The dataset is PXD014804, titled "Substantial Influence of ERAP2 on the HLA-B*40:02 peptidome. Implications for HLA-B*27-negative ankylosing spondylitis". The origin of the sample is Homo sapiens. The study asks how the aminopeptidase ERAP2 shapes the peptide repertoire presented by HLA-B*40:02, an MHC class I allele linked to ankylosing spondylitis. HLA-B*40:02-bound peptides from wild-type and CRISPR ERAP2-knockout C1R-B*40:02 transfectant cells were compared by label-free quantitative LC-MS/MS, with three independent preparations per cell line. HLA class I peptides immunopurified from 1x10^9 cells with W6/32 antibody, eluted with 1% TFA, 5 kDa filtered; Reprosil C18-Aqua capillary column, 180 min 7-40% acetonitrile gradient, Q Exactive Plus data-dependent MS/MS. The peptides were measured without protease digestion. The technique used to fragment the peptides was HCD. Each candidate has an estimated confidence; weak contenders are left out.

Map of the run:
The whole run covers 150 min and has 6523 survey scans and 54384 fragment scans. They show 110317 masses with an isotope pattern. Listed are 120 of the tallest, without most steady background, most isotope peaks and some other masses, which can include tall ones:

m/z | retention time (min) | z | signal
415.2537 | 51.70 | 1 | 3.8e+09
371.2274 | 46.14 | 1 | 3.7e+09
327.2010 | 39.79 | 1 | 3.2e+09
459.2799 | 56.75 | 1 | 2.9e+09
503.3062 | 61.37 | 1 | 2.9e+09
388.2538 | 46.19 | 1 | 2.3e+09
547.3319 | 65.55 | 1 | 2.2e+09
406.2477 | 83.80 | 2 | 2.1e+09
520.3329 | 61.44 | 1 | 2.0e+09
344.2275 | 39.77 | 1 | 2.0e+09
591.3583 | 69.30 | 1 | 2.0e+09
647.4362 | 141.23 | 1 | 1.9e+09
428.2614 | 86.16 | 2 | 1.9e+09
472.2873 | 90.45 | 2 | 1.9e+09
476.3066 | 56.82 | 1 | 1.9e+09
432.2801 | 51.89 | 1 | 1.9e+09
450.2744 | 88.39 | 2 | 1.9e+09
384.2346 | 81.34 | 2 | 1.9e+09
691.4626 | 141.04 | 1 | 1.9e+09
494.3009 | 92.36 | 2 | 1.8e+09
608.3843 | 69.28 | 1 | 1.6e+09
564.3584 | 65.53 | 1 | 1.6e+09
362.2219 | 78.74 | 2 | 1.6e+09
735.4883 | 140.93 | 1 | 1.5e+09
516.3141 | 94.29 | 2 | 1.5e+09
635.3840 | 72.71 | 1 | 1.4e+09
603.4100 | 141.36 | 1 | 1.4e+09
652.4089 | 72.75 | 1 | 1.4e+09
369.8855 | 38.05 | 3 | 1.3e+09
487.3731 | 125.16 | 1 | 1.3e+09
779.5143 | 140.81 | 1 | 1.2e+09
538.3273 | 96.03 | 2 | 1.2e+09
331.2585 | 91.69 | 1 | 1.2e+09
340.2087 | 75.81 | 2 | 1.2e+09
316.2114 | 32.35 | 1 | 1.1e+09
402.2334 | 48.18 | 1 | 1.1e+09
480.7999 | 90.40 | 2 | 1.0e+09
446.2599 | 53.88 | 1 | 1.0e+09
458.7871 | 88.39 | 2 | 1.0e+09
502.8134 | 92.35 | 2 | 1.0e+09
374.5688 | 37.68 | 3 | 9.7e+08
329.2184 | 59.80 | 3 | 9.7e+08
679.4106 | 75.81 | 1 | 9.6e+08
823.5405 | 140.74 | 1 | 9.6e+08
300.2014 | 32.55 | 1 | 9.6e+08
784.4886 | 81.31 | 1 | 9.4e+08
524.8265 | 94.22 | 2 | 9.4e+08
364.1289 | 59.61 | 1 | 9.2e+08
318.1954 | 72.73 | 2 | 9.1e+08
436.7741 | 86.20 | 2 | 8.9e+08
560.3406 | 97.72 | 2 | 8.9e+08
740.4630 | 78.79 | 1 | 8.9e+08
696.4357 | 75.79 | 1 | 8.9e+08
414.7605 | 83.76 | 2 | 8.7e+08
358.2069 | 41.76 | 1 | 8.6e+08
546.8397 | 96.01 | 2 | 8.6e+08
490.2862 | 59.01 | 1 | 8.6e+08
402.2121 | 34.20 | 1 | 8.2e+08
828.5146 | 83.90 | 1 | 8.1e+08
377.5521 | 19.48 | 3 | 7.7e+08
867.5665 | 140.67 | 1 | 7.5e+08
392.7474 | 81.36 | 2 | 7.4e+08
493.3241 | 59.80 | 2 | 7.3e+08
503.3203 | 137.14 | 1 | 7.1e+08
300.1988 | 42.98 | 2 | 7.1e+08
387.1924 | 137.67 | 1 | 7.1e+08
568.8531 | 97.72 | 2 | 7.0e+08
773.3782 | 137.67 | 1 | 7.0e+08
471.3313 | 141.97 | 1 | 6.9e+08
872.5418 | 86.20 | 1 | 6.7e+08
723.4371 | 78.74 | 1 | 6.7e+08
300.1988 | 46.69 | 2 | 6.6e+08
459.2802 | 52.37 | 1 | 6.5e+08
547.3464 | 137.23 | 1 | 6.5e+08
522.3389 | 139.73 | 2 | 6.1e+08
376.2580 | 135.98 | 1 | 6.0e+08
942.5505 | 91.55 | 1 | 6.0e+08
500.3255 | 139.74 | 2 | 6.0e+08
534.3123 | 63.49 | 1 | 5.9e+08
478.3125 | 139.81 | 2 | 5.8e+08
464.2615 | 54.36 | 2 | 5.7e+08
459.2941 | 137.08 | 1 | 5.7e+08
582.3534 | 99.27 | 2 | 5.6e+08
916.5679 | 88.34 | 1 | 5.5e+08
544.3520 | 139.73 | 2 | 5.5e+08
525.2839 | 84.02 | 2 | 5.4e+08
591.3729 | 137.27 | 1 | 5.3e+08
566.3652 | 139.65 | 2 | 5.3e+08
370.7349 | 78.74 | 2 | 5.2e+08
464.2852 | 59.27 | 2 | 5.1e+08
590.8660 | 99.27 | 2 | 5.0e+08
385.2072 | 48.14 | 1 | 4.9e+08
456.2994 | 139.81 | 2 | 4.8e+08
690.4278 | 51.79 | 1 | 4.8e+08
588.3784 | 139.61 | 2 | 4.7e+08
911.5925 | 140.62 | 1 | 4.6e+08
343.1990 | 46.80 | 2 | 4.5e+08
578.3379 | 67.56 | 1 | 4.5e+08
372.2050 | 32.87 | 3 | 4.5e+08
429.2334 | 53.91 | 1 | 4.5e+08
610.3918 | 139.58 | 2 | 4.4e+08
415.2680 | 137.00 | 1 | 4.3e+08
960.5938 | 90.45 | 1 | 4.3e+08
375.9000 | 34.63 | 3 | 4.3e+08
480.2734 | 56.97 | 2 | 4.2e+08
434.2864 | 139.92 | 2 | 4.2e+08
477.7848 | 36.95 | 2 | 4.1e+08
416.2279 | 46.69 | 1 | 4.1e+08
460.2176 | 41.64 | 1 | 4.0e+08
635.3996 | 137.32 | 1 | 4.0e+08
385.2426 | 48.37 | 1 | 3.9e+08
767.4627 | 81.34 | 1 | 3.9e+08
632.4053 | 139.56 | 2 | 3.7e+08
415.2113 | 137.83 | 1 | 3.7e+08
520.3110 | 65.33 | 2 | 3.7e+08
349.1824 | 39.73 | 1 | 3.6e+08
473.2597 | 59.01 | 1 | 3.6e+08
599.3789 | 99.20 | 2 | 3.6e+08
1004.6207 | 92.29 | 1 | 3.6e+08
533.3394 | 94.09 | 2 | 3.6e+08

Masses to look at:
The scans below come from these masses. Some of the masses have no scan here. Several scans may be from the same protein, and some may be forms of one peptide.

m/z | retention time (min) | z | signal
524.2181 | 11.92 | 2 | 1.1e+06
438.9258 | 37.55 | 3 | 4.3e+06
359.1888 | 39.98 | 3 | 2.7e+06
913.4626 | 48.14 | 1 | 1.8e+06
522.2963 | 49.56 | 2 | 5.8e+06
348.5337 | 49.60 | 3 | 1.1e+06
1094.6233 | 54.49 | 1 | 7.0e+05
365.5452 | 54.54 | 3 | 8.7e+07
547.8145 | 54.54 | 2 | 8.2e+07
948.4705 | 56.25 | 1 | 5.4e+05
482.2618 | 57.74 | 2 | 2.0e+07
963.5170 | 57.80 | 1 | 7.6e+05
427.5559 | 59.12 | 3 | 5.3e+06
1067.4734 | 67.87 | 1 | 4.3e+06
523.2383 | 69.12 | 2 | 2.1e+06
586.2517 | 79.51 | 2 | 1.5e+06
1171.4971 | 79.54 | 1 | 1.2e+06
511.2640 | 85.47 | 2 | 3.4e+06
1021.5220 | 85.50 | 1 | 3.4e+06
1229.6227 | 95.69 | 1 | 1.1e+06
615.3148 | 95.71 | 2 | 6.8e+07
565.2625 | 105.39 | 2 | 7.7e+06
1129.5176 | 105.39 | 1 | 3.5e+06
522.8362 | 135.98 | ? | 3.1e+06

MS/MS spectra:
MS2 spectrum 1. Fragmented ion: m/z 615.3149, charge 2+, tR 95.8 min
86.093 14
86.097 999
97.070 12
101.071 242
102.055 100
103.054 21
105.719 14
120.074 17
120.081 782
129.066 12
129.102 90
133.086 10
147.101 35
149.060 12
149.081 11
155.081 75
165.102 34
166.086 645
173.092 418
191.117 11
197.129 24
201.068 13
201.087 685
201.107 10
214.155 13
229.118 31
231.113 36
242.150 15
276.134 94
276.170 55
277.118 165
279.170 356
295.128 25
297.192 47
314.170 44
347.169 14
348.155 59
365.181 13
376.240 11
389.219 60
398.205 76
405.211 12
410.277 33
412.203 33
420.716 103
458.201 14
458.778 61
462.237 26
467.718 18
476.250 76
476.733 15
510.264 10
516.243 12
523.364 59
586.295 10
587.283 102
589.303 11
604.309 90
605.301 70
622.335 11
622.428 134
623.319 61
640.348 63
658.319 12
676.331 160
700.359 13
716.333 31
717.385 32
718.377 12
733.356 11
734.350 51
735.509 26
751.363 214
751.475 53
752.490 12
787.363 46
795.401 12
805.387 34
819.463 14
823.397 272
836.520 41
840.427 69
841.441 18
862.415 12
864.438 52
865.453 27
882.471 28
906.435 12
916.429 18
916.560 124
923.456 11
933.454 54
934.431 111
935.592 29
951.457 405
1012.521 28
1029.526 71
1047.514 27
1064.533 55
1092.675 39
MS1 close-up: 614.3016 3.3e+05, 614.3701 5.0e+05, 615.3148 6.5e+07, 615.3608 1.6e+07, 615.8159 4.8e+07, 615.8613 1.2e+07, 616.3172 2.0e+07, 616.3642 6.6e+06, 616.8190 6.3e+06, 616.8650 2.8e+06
Likeliest peptide: AEFKEAFQLF, 0.99
Protein: Myosin light polypeptide 6 (MYL6, P60660)
Peak assignments: 86.097 is immonium L/I; 101.071 is immonium Q; 102.055 is immonium E; 120.081 is immonium F; 166.086 is y1+; 173.092 is a2+; 201.087 is b2+; 214.155 is internal QL-CO; 242.150 is internal QL; 276.134 is internal FQ; 276.170 is internal FK; 277.118 is internal EF; 279.170 is y2+; 347.169 is internal AFQ; 348.155 is b3+; 389.219 is y3-H2O+; 405.211 is internal EFK; 412.203 is b7++; 467.718 is b8-NH3++; 476.250 is b4+; 587.283 is b5-H2O+; 658.319 is b6-H2O+; 676.331 is b6+; 795.401 is a7+; 805.387 is b7-H2O+; 823.397 is b7+; 865.453 is y7-NH3+; 882.471 is y7+; 923.456 is a8+; 933.454 is b8-H2O+; 934.431 is b8-NH3+; 951.457 is b8+; 1012.521 is y8-NH3+; 1047.514 is b9-NH3+; 1064.533 is b9+

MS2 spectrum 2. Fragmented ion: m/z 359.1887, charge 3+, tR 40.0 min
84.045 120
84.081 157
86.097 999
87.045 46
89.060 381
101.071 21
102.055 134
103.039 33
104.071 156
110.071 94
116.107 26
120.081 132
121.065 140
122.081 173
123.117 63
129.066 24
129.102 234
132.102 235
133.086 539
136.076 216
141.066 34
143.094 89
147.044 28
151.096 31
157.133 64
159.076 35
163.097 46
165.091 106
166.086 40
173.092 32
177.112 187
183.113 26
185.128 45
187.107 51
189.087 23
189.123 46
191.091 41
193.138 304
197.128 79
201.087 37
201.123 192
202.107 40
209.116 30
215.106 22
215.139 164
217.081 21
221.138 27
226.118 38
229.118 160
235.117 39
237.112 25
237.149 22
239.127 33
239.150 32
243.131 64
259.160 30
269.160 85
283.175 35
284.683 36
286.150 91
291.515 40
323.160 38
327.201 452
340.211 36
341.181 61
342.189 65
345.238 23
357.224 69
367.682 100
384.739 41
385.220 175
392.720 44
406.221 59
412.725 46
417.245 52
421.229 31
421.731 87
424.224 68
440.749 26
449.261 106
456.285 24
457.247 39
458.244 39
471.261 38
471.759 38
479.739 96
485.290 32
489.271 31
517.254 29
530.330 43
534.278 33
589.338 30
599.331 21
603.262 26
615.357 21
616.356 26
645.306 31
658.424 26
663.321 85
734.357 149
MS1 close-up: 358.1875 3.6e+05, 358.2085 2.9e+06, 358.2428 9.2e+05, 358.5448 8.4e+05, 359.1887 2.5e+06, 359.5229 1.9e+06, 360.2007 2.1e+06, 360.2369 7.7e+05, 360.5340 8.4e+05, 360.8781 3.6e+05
Likeliest peptide: VELAEQHHL, 0.99
Protein: Zinc finger protein ZFAT (ZFAT, Q9P243)
Peak assignments: 84.045 is immonium E-H2O; 86.097 is immonium L/I; 101.071 is immonium Q; 102.055 is immonium E; 110.071 is immonium H; 132.102 is y1+; 201.123 is a2+; 229.118 is b2+; 269.160 is y2+; 323.160 is y5-H2O++; 367.682 is y6++; 406.221 is y3+; 424.224 is y7++; 479.739 is y8-H2O++; 517.254 is y4-NH3+; 534.278 is y4+; 645.306 is y5-H2O+; 663.321 is y5+; 734.357 is y6+

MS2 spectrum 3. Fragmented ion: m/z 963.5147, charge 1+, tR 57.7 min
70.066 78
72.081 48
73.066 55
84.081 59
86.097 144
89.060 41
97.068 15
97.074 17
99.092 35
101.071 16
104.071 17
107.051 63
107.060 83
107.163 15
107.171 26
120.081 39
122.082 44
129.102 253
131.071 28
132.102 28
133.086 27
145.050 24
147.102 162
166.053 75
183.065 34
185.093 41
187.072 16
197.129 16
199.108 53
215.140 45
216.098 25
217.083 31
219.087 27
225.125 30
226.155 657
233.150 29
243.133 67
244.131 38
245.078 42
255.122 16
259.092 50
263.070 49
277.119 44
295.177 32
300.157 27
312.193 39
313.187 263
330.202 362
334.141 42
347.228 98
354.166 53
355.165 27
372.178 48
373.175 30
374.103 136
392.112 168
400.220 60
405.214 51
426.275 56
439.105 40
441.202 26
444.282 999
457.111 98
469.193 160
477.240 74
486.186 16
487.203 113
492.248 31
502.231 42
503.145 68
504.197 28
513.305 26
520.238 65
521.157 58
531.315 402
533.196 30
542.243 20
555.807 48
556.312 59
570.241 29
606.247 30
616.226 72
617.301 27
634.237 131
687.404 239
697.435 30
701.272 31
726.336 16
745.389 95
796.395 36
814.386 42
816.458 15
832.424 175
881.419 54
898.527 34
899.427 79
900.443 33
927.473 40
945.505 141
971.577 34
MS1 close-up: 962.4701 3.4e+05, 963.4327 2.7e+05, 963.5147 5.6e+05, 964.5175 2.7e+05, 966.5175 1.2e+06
Likeliest peptide: FEGVSPKSL, 0.99
Protein: DNA-dependent protein kinase catalytic subunit (PRKDC, P78527)
Peak assignments: 70.066 is immonium P; 72.081 is immonium V; 84.081 is immonium K-NH3; 86.097 is immonium L/I; 120.081 is immonium F; 132.102 is y1+; 244.131 is internal GVS; 277.119 is b2+; 295.177 is internal SPK-H2O; 313.187 is internal SPK; 334.141 is b3+; 347.228 is y3+; 373.175 is internal EGVS; 400.220 is internal SPKS; 426.275 is y4-H2O+; 444.282 is y4+; 492.248 is a5+; 502.231 is b5-H2O+; 513.305 is y5-H2O+; 520.238 is b5+; 531.315 is y5+; 617.301 is b6+; 687.404 is y7+; 745.389 is b7+; 816.458 is y8+; 832.424 is b8+; 945.505 is precursor-H2O+

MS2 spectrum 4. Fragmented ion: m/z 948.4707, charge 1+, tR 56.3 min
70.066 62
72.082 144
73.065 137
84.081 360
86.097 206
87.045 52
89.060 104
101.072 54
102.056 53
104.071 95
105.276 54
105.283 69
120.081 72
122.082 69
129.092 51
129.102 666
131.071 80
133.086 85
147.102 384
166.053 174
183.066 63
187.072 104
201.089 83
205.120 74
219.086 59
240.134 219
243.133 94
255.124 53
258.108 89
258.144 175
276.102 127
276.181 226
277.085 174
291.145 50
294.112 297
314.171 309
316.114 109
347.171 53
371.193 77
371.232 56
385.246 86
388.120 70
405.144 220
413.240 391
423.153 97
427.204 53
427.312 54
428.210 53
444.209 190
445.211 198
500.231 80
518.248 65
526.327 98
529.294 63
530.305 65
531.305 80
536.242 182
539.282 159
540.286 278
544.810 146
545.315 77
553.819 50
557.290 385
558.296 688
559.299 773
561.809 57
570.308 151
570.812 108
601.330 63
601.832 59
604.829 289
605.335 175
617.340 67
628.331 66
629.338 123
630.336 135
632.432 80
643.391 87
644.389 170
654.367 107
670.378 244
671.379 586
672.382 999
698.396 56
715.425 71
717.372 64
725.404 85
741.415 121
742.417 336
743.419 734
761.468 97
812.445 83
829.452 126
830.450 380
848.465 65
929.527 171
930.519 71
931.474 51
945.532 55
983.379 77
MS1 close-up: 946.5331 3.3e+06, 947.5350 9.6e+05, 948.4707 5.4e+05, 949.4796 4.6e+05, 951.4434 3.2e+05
Likeliest peptide: AELVIEQM[Oxidation], 0.90
Protein: Ninein (NIN, Q8N4C6)
Peak assignments: 72.082 is immonium V; 86.097 is immonium L/I; 101.072 is immonium Q; 102.056 is immonium E; 166.053 is y1+; 201.089 is b2+; 276.102 is y2-H2O+; 294.112 is y2+; 314.171 is b3+; 385.246 is a4+; 405.144 is y3-H2O+; 413.240 is b4+; 423.153 is y3+; 526.327 is b5+; 536.242 is y4+

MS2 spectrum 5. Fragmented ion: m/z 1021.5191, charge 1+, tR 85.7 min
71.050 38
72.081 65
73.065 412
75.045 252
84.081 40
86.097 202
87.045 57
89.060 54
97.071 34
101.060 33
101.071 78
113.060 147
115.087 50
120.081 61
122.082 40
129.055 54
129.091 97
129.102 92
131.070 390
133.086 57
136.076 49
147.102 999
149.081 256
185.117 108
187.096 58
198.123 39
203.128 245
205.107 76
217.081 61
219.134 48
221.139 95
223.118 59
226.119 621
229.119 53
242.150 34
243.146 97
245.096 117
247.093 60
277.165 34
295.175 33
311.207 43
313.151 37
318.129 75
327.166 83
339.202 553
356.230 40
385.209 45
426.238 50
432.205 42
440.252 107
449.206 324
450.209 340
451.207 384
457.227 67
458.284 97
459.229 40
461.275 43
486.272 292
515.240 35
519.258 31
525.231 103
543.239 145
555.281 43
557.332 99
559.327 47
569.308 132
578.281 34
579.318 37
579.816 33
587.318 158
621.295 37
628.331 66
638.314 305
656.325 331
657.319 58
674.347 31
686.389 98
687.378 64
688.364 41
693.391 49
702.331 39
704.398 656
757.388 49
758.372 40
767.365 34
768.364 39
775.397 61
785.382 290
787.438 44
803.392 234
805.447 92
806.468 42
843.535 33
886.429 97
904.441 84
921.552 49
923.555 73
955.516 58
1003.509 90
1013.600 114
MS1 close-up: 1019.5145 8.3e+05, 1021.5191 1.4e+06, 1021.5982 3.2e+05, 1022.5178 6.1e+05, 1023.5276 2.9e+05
Likeliest peptide: SETPQLFTV, 0.99
Protein: Splicing factor 3B subunit 2 (SF3B2, Q13435)
Peak assignments: 72.081 is immonium V; 86.097 is immonium L/I; 101.071 is immonium Q; 120.081 is immonium F; 217.081 is b2+; 219.134 is y2+; 318.129 is b3+; 327.166 is internal TPQ; 339.202 is internal PQL; 440.252 is internal TPQL; 461.275 is y4-H2O+; 486.272 is internal PQLF; 525.231 is b5-H2O+; 543.239 is b5+; 587.318 is internal PQLFT; 628.331 is a6+; 638.314 is b6-H2O+; 656.325 is b6+; 686.389 is y6-H2O+; 687.378 is y6-NH3+; 704.398 is y6+; 775.397 is a7+; 785.382 is b7-H2O+; 787.438 is y7-H2O+; 803.392 is b7+; 805.447 is y7+; 886.429 is b8-H2O+; 904.441 is b8+; 1003.509 is precursor-H2O+

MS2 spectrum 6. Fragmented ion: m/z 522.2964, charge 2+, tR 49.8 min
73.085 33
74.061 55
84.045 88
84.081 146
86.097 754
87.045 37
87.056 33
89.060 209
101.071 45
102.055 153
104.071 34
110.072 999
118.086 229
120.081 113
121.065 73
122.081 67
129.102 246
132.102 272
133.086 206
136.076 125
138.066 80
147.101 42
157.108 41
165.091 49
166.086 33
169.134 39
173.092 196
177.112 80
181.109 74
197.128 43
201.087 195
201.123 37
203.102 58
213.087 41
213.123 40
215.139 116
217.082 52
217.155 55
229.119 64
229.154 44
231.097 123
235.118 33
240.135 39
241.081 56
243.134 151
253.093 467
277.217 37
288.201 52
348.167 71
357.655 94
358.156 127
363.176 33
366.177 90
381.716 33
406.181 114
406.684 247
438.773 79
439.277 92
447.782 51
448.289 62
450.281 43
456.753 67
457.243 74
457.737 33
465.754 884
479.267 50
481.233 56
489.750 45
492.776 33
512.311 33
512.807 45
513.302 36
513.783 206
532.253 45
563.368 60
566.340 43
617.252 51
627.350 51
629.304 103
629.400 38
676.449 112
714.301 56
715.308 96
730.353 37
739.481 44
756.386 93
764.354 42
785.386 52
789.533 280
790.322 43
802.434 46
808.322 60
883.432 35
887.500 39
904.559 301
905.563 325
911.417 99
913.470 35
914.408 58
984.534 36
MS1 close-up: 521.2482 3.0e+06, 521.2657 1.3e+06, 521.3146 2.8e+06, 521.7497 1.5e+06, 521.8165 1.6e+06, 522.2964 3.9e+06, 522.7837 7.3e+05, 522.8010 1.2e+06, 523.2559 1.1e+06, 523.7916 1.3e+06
Likeliest peptide: REELVERL, 0.85
Protein: Splicing factor 3B subunit 2 (SF3B2, Q13435)
Peak assignments: 84.045 is immonium E-H2O; 86.097 is immonium L/I; 102.055 is immonium E; 132.102 is y1+; 288.201 is y2+; 456.753 is b7++; 513.783 is precursor-NH3++; 627.350 is b5+; 629.400 is y5+; 756.386 is b6+; 887.500 is y7+

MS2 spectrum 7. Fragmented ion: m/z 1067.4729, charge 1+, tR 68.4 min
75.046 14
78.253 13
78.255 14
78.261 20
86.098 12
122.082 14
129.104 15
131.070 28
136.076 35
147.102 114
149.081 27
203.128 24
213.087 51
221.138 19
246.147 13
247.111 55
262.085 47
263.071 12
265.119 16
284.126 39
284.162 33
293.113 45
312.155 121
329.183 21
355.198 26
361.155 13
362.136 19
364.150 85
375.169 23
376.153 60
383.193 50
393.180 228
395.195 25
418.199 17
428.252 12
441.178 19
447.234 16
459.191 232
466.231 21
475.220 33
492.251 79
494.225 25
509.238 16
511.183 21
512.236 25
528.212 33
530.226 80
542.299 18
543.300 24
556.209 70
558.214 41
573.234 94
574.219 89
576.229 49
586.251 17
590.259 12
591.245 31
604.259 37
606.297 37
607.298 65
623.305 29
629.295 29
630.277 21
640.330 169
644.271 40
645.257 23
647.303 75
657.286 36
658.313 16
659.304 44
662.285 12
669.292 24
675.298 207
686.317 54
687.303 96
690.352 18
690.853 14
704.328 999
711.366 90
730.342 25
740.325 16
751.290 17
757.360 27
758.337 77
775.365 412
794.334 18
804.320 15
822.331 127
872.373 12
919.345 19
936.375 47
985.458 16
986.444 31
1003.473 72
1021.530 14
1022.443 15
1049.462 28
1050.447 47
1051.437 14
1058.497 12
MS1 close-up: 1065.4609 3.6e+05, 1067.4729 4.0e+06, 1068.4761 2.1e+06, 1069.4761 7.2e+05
Likeliest peptide: YEAPDVM[Oxidation]NL, 0.99
Protein: Nucleoporin SEH1 (SEH1L, Q96EE3)
Peak assignments: 86.098 is immonium L/I; 136.076 is immonium Y; 213.087 is internal PD; 246.147 is y2+; 247.111 is internal VM[Oxidation]; 262.085 is internal M[Oxidation]N; 265.119 is a2+; 284.126 is internal APD; 293.113 is b2+; 312.155 is internal PDV; 329.183 is y3-CH4SO+; 361.155 is internal VM[Oxidation]N; 362.136 is internal DVM[Oxidation]; 364.150 is b3+; 375.169 is y3-H2O+; 383.193 is internal APDV; 393.180 is y3+; 428.252 is y4-CH4SO+; 459.191 is internal PDVM[Oxidation]; 475.220 is y4-NH3+; 492.251 is y4+; 558.214 is b5-H2O+; 573.234 is internal PDVM[Oxidation]N; 576.229 is b5+; 640.330 is y6-CH4SO+; 647.303 is a6+; 657.286 is b6-H2O+; 675.298 is b6+; 686.317 is y6-H2O+; 687.303 is y6-NH3+; 704.328 is y6+; 711.366 is y7-CH4SO+; 757.360 is y7-H2O+; 758.337 is y7-NH3+; 775.365 is y7+; 794.334 is a7+; 804.320 is b7-H2O+; 822.331 is b7+; 872.373 is b8-CH4SO+; 919.345 is b8-NH3+; 936.375 is b8+; 1003.473 is precursor-CH4SO+; 1049.462 is precursor-H2O+; 1050.447 is precursor-NH3+

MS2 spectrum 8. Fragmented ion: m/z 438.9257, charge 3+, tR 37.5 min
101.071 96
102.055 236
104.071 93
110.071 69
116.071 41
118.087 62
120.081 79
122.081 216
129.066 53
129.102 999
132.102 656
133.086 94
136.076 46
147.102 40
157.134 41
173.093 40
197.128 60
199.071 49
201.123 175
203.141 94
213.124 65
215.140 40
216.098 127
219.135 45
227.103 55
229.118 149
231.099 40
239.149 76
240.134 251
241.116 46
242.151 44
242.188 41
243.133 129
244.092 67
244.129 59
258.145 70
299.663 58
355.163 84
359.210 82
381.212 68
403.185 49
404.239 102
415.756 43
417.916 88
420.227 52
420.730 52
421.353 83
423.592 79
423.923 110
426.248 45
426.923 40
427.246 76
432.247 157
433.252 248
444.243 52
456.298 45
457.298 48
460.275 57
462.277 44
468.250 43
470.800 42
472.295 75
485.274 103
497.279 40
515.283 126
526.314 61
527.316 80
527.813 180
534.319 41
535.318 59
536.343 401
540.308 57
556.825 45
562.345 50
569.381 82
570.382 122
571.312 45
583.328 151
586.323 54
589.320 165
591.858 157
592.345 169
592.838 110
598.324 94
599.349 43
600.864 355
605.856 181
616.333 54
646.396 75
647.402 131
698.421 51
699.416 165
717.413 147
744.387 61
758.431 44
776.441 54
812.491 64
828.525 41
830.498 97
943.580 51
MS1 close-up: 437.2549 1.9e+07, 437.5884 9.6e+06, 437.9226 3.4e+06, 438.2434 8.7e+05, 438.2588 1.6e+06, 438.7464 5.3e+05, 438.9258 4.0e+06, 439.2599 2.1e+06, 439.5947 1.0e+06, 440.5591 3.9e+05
Likeliest peptide: NEKLLKEKEAL, 0.99
Protein: Ninein (NIN, Q8N4C6)
Peak assignments: 102.055 is immonium E; 132.102 is y1+; 203.141 is y2+; 216.098 is a2+; 244.092 is b2+; 355.163 is b3-NH3+; 359.210 is y6++; 415.756 is y7++; 433.252 is precursor-NH3+++; 460.275 is y4+; 468.250 is b4-NH3+; 472.295 is y8++; 485.274 is b4+; 515.283 is internal KEKE; 536.343 is y9++; 556.825 is b9++; 571.312 is y5-H2O+; 583.328 is b10-H2O++; 589.320 is y5+; 591.858 is y10-H2O++; 592.345 is b10++; 600.864 is y10++; 699.416 is y6-H2O+; 717.413 is y6+; 812.491 is y7-H2O+; 830.498 is y7+; 943.580 is y8+

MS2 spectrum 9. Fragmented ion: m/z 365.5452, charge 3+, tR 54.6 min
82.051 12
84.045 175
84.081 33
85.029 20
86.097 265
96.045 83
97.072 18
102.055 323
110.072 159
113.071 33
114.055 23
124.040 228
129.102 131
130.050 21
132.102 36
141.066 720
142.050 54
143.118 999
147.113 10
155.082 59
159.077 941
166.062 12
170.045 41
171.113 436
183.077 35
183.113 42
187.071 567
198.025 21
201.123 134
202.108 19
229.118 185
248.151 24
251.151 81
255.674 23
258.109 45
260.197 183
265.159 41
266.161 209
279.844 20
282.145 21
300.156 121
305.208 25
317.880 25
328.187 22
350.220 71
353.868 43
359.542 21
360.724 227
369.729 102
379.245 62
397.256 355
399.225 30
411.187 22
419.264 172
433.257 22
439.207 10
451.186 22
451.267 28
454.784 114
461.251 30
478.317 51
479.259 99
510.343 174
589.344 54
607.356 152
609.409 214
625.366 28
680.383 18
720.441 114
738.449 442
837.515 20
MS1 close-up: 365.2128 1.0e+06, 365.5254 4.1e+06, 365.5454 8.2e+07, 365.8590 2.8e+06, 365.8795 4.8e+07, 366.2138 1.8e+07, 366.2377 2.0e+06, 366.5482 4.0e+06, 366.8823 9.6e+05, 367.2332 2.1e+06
Likeliest peptide: GEAVEVIHKL, 0.99
Protein: Putative neutrophil cytosol factor 1B (NCF1B, A6NI72) (or a close relative)
Peak assignments: 84.045 is immonium E-H2O; 84.081 is immonium K-NH3; 86.097 is immonium L/I; 102.055 is immonium E; 110.072 is immonium H; 132.102 is y1+; 143.118 is internal AV-CO; 159.077 is a2+; 171.113 is internal AV; 187.071 is b2+; 201.123 is internal VE-CO; 229.118 is internal VE; 251.151 is internal IH; 255.674 is y4++; 258.109 is b3+; 260.197 is y2+; 266.161 is internal HK; 279.844 is y7+++; 282.145 is internal EAV-H2O; 300.156 is internal EAV; 305.208 is y5++; 328.187 is internal VEV; 350.220 is internal VIH; 359.542 is precursor-H2O+++; 360.724 is y6-H2O++; 369.729 is y6++; 379.245 is y3-H2O+; 397.256 is y3+; 399.225 is internal AVEV; 419.264 is y7++; 454.784 is y8++; 478.317 is internal VIHK; 479.259 is internal EVIH; 510.343 is y4+; 609.409 is y5+; 720.441 is y6-H2O+; 738.449 is y6+; 837.515 is y7+

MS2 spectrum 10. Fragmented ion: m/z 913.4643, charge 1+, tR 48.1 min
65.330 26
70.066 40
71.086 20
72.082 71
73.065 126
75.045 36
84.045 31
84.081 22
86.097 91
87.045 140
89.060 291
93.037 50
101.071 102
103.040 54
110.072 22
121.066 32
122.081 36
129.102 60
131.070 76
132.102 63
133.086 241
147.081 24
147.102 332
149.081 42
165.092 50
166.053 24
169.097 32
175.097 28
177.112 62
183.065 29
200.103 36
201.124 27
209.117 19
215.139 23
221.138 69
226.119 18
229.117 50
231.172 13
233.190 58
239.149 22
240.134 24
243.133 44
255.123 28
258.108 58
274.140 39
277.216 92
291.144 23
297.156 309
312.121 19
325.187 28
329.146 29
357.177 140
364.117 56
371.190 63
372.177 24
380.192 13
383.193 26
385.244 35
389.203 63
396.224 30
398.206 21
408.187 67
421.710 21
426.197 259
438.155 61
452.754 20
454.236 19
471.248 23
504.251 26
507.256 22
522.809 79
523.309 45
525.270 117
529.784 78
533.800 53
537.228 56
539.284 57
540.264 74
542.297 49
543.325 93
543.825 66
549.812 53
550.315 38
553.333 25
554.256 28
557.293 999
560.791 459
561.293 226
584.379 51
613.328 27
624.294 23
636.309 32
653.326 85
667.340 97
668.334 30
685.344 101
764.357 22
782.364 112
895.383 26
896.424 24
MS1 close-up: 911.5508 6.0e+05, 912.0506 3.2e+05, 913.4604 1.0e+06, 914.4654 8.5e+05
Likeliest peptide: VEQPAQEL, 0.99
Protein: Zinc finger protein ZFAT (ZFAT, Q9P243)
Peak assignments: 70.066 is immonium P; 72.082 is immonium V; 84.045 is immonium E-H2O; 86.097 is immonium L/I; 101.071 is immonium Q; 132.102 is y1+; 201.124 is a2+; 229.117 is b2+; 243.133 is y2-H2O+; 297.156 is internal QPA; 329.146 is internal AQE; 357.177 is b3+; 371.190 is y3-H2O+; 389.203 is y3+; 426.197 is internal EQPA; 454.236 is b4+; 507.256 is b5-H2O+; 525.270 is b5+; 539.284 is y5-H2O+; 540.264 is y5-NH3+; 557.293 is y5+; 636.309 is b6-NH3+; 653.326 is b6+; 667.340 is y6-H2O+; 668.334 is y6-NH3+; 685.344 is y6+; 764.357 is b7-H2O+; 782.364 is b7+; 896.424 is precursor-NH3+

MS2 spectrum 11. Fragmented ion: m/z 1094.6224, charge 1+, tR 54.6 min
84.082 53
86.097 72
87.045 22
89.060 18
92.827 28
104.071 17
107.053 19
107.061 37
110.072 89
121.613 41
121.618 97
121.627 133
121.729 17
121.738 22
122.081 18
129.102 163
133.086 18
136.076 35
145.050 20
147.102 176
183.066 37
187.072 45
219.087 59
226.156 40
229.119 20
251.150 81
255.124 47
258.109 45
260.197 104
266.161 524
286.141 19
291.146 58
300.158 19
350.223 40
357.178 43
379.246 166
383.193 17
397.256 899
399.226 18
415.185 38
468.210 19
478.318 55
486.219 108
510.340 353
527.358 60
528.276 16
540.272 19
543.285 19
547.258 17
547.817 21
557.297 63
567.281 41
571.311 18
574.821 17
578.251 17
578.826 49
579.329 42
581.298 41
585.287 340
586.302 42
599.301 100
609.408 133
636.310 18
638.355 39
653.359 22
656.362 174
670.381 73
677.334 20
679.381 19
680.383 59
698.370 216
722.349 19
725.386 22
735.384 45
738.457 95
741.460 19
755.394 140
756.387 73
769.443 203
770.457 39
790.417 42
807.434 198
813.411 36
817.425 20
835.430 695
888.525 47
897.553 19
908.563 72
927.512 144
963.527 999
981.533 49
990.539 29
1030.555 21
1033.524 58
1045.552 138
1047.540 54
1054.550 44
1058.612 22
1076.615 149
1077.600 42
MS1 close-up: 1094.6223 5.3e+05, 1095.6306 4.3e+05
Same neutral mass as scan 9, at another charge and at about the same time. The peaks in common include scan 9's b2+, b3+, y2+, y3+, y4+, y5+ and y6+.
Likeliest peptide: GEAVEVIHKL, 0.99
Protein: Putative neutrophil cytosol factor 1B (NCF1B, A6NI72) (or a close relative)
Peak assignments: 84.082 is immonium K-NH3; 86.097 is immonium L/I; 110.072 is immonium H; 187.072 is b2+; 229.119 is internal VE; 251.150 is internal IH; 258.109 is b3+; 260.197 is y2+; 266.161 is internal HK; 300.158 is internal EAV; 357.178 is b4+; 379.246 is y3-H2O+; 397.256 is y3+; 399.226 is internal AVEV; 468.210 is b5-H2O+; 478.318 is internal VIHK; 486.219 is b5+; 510.340 is y4+; 557.297 is a6+; 567.281 is b6-H2O+; 585.287 is b6+; 609.408 is y5+; 670.381 is a7+; 698.370 is b7+; 738.457 is y6+; 807.434 is a8+; 817.425 is b8-H2O+; 835.430 is b8+; 908.563 is y8+; 963.527 is b9+; 1076.615 is precursor-H2O+; 1077.600 is precursor-NH3+

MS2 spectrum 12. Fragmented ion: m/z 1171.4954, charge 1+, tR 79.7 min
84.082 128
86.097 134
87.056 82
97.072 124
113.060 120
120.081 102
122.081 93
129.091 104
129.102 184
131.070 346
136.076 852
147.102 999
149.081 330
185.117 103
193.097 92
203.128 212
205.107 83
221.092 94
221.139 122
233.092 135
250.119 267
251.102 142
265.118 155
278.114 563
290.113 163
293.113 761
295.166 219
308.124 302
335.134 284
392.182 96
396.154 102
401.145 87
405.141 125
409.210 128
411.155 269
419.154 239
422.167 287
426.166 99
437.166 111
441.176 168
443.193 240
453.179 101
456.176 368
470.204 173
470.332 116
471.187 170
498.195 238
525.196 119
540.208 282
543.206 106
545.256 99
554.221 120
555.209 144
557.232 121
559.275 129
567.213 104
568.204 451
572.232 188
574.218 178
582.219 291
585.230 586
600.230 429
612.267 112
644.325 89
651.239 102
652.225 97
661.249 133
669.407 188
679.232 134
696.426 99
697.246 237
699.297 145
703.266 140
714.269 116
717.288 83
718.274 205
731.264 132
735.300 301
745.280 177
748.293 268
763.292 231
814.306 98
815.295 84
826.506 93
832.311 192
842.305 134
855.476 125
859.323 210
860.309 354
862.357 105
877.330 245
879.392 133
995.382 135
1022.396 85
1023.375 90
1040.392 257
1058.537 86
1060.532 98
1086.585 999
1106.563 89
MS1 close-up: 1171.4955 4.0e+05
Likeliest peptide: YEYSGYNYL, 0.99
Protein: Ethanolamine kinase 1 (ETNK1, Q9HBU6)
Peak assignments: 86.097 is immonium L/I; 87.056 is immonium N; 136.076 is immonium Y; 265.118 is a2+; 290.113 is internal YSG-H2O; 293.113 is b2+; 295.166 is y2+; 308.124 is internal YSG; 335.134 is internal GYN; 409.210 is y3+; 422.167 is internal SGYN; 437.166 is internal EYSG; 441.176 is internal YNY; 456.176 is b3+; 471.187 is internal YSGY; 498.195 is internal GYNY; 525.196 is b4-H2O+; 543.206 is b4+; 572.232 is a5+; 582.219 is b5-H2O+; 600.230 is b5+; 612.267 is y5-NH3+; 699.297 is y6-NH3+; 735.300 is a6+; 745.280 is b6-H2O+; 763.292 is b6+; 859.323 is b7-H2O+; 860.309 is b7-NH3+; 862.357 is y7-NH3+; 877.330 is b7+; 879.392 is y7+; 1022.396 is b8-H2O+; 1023.375 is b8-NH3+; 1040.392 is b8+

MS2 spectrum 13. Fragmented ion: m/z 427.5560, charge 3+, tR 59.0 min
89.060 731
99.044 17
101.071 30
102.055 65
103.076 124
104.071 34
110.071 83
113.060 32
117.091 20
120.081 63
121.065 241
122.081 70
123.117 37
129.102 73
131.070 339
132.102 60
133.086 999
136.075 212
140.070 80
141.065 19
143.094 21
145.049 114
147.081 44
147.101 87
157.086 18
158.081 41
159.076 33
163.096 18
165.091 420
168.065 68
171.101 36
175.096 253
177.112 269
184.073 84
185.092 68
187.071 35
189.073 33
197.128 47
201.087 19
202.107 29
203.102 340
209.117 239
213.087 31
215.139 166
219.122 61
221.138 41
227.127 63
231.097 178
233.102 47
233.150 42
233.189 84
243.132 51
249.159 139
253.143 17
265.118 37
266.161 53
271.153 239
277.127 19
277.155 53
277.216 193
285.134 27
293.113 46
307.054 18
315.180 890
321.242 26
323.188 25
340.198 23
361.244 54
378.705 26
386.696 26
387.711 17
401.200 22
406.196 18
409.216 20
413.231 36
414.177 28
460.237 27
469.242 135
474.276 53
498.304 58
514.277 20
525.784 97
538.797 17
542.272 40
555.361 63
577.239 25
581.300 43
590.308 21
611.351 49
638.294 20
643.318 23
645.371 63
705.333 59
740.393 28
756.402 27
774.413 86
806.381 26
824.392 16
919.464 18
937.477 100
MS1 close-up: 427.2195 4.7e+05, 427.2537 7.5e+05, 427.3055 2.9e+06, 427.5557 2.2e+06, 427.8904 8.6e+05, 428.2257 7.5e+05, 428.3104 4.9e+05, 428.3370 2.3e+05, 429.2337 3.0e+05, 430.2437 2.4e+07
Likeliest peptide: TEIYEFHKTL, 0.99
Protein: Putative neutrophil cytosol factor 1B (NCF1B, A6NI72) (or a close relative)
Peak assignments: 102.055 is immonium E; 110.071 is immonium H; 120.081 is immonium F; 132.102 is y1+; 136.075 is immonium Y; 203.102 is a2+; 213.087 is b2-H2O+; 215.139 is y2-H2O+; 231.097 is b2+; 233.150 is y2+; 323.188 is y5++; 361.244 is y3+; 378.705 is y6-H2O++; 387.711 is y6++; 406.196 is internal EIY; 413.231 is internal FHK; 414.177 is internal EFH; 460.237 is y7-H2O++; 469.242 is y7++; 498.304 is y4+; 514.277 is internal FHKT; 525.784 is y8++; 542.272 is internal EFHK; 577.239 is internal YEFH; 581.300 is y9-H2O++; 590.308 is y9++; 645.371 is y5+; 756.402 is y6-H2O+; 774.413 is y6+; 919.464 is y7-H2O+; 937.477 is y7+

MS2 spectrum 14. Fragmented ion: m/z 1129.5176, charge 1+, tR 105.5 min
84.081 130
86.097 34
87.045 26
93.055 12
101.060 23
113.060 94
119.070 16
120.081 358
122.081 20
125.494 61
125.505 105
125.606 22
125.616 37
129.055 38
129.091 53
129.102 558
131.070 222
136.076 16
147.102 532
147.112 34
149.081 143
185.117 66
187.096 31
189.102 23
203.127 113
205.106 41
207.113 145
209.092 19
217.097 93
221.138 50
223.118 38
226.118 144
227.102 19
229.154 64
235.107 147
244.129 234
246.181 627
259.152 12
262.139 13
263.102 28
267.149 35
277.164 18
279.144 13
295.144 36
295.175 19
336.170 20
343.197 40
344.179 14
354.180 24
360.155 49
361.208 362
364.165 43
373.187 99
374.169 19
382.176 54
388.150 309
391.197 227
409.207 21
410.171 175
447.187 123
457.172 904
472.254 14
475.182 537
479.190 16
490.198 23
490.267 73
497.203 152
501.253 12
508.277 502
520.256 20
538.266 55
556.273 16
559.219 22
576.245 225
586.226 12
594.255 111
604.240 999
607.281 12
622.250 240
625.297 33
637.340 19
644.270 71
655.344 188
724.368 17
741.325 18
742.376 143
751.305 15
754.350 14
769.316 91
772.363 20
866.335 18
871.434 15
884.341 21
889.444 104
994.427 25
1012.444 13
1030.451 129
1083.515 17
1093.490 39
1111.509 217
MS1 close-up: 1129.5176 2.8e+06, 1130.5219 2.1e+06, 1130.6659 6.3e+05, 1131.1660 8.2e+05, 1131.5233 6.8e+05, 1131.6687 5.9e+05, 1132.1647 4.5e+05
Likeliest peptide: [Gln->pyro-Glu]-QEFSFFDKV, 0.99
Protein: Paired amphipathic helix protein Sin3b (SIN3B, O75182)
Peak assignments: 84.081 is immonium K-NH3; 120.081 is immonium F; 207.113 is internal FS-CO; 217.097 is internal FS-H2O; 235.107 is internal FS; 244.129 is internal DK; 246.181 is y2+; 263.102 is internal FD; 267.149 is internal FF-CO; 295.144 is internal FF; 343.197 is y3-H2O+; 360.155 is a3+; 361.208 is y3+; 364.165 is internal FSF-H2O; 382.176 is internal FSF; 388.150 is b3+; 391.197 is internal FDK; 410.171 is internal FFD; 447.187 is a4+; 457.172 is b4-H2O+; 475.182 is b4+; 490.267 is y4-H2O+; 497.203 is internal SFFD; 508.277 is y4+; 538.266 is internal FFDK; 594.255 is a5+; 604.240 is b5-H2O+; 622.250 is b5+; 637.340 is y5-H2O+; 655.344 is y5+; 724.368 is y6-H2O+; 741.325 is a6+; 742.376 is y6+; 751.305 is b6-H2O+; 769.316 is b6+; 866.335 is b7-H2O+; 871.434 is y7-H2O+; 884.341 is b7+; 889.444 is y7+; 994.427 is b8-H2O+; 1012.444 is b8+; 1111.509 is precursor-H2O+

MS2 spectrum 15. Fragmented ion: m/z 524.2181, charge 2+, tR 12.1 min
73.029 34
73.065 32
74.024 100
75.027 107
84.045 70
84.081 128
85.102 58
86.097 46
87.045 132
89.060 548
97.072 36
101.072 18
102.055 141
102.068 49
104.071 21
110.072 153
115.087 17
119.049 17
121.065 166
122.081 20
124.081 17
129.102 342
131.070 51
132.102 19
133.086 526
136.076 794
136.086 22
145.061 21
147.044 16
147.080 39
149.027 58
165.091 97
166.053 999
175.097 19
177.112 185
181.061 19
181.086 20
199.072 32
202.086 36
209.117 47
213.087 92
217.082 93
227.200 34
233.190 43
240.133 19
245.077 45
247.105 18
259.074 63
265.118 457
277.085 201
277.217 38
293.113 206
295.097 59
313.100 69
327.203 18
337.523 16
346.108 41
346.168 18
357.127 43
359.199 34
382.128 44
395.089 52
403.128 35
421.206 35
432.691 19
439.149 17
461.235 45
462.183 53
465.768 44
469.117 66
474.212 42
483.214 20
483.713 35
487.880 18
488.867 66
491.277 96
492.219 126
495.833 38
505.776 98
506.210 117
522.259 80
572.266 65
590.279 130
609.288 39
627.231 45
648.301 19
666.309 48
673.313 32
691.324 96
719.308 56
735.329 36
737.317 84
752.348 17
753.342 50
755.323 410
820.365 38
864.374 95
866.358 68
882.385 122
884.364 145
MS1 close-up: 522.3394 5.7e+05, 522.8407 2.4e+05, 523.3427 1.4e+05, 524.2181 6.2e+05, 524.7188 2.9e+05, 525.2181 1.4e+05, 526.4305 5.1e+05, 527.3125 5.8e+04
Likeliest peptide: YEKTSGSEM[Oxidation], 0.99
Protein: Putative neutrophil cytosol factor 1B (NCF1B, A6NI72) (or a close relative)
Peak assignments: 84.045 is immonium E-H2O; 84.081 is immonium K-NH3; 102.055 is immonium E; 136.076 is immonium Y; 145.061 is internal SG; 166.053 is y1+; 199.072 is internal SE-H2O; 217.082 is internal SE; 265.118 is a2+; 277.085 is y2-H2O+; 293.113 is b2+; 295.097 is y2+; 382.128 is y3+; 421.206 is b3+; 432.691 is b8-H2O++; 439.149 is y4+; 462.183 is y5-CH4SO+; 492.219 is precursor-CH4SO++; 522.259 is b4+; 609.288 is b5+; 627.231 is y6+; 648.301 is b6-H2O+; 666.309 is b6+; 691.324 is y7-CH4SO+; 735.329 is b7-H2O+; 737.317 is y7-H2O+; 753.342 is b7+; 755.323 is y7+; 820.365 is y8-CH4SO+; 864.374 is b8-H2O+; 866.358 is y8-H2O+; 882.385 is b8+; 884.364 is y8+

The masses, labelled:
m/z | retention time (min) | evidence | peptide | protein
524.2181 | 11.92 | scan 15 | YEKTSGSEM[Oxidation] | NCF1B (or a close relative)
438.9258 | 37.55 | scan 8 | NEKLLKEKEAL | NIN
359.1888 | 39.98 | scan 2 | VELAEQHHL | ZFAT
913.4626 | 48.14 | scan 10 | VEQPAQEL | ZFAT
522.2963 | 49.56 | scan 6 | REELVERL | SF3B2
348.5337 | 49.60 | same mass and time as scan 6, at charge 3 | REELVERL | SF3B2
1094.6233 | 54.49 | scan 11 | GEAVEVIHKL | NCF1B (or a close relative)
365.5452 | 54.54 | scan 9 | GEAVEVIHKL | NCF1B (or a close relative)
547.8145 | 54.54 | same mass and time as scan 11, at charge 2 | GEAVEVIHKL | NCF1B (or a close relative)
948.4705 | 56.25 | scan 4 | AELVIEQM[Oxidation] | NIN
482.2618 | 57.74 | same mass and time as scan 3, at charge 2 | FEGVSPKSL | PRKDC
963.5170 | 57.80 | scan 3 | FEGVSPKSL | PRKDC
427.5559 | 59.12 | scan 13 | TEIYEFHKTL | NCF1B (or a close relative)
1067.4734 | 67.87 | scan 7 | YEAPDVM[Oxidation]NL | SEH1L
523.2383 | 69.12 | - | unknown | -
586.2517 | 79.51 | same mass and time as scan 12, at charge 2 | YEYSGYNYL | ETNK1
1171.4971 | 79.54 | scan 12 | YEYSGYNYL | ETNK1
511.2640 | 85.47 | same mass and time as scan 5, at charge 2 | SETPQLFTV | SF3B2
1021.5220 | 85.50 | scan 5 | SETPQLFTV | SF3B2
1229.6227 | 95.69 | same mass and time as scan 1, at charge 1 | AEFKEAFQLF | MYL6
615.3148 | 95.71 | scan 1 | AEFKEAFQLF | MYL6
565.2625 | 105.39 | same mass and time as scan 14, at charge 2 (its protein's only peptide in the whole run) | [Gln->pyro-Glu]-QEFSFFDKV | SIN3B (rests on one peptide)
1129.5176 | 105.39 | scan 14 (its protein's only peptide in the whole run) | [Gln->pyro-Glu]-QEFSFFDKV | SIN3B (rests on one peptide)
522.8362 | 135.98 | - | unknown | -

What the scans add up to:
- Scans 2 and 10: 2 peptides of Zinc finger protein ZFAT (ZFAT, Q9P243). These scans cover residues 1187-1195 and 1236-1243 of its 1243 residues.
- Scans 4 and 8: 2 peptides of Ninein (NIN, Q8N4C6). These scans cover residues 607-614 and 1709-1719 of its 2090 residues.
- Scans 5 and 6: 2 peptides of Splicing factor 3B subunit 2 (SF3B2, Q13435). These scans cover residues 47-54 and 778-786 of its 895 residues.
- Scans 9, 11, 13 and 15: 3 peptides of Putative neutrophil cytosol factor 1B (NCF1B, A6NI72). These scans cover residues 46-55, 168-176 and 251-260 of its 391 residues. Each could also come from a close relative.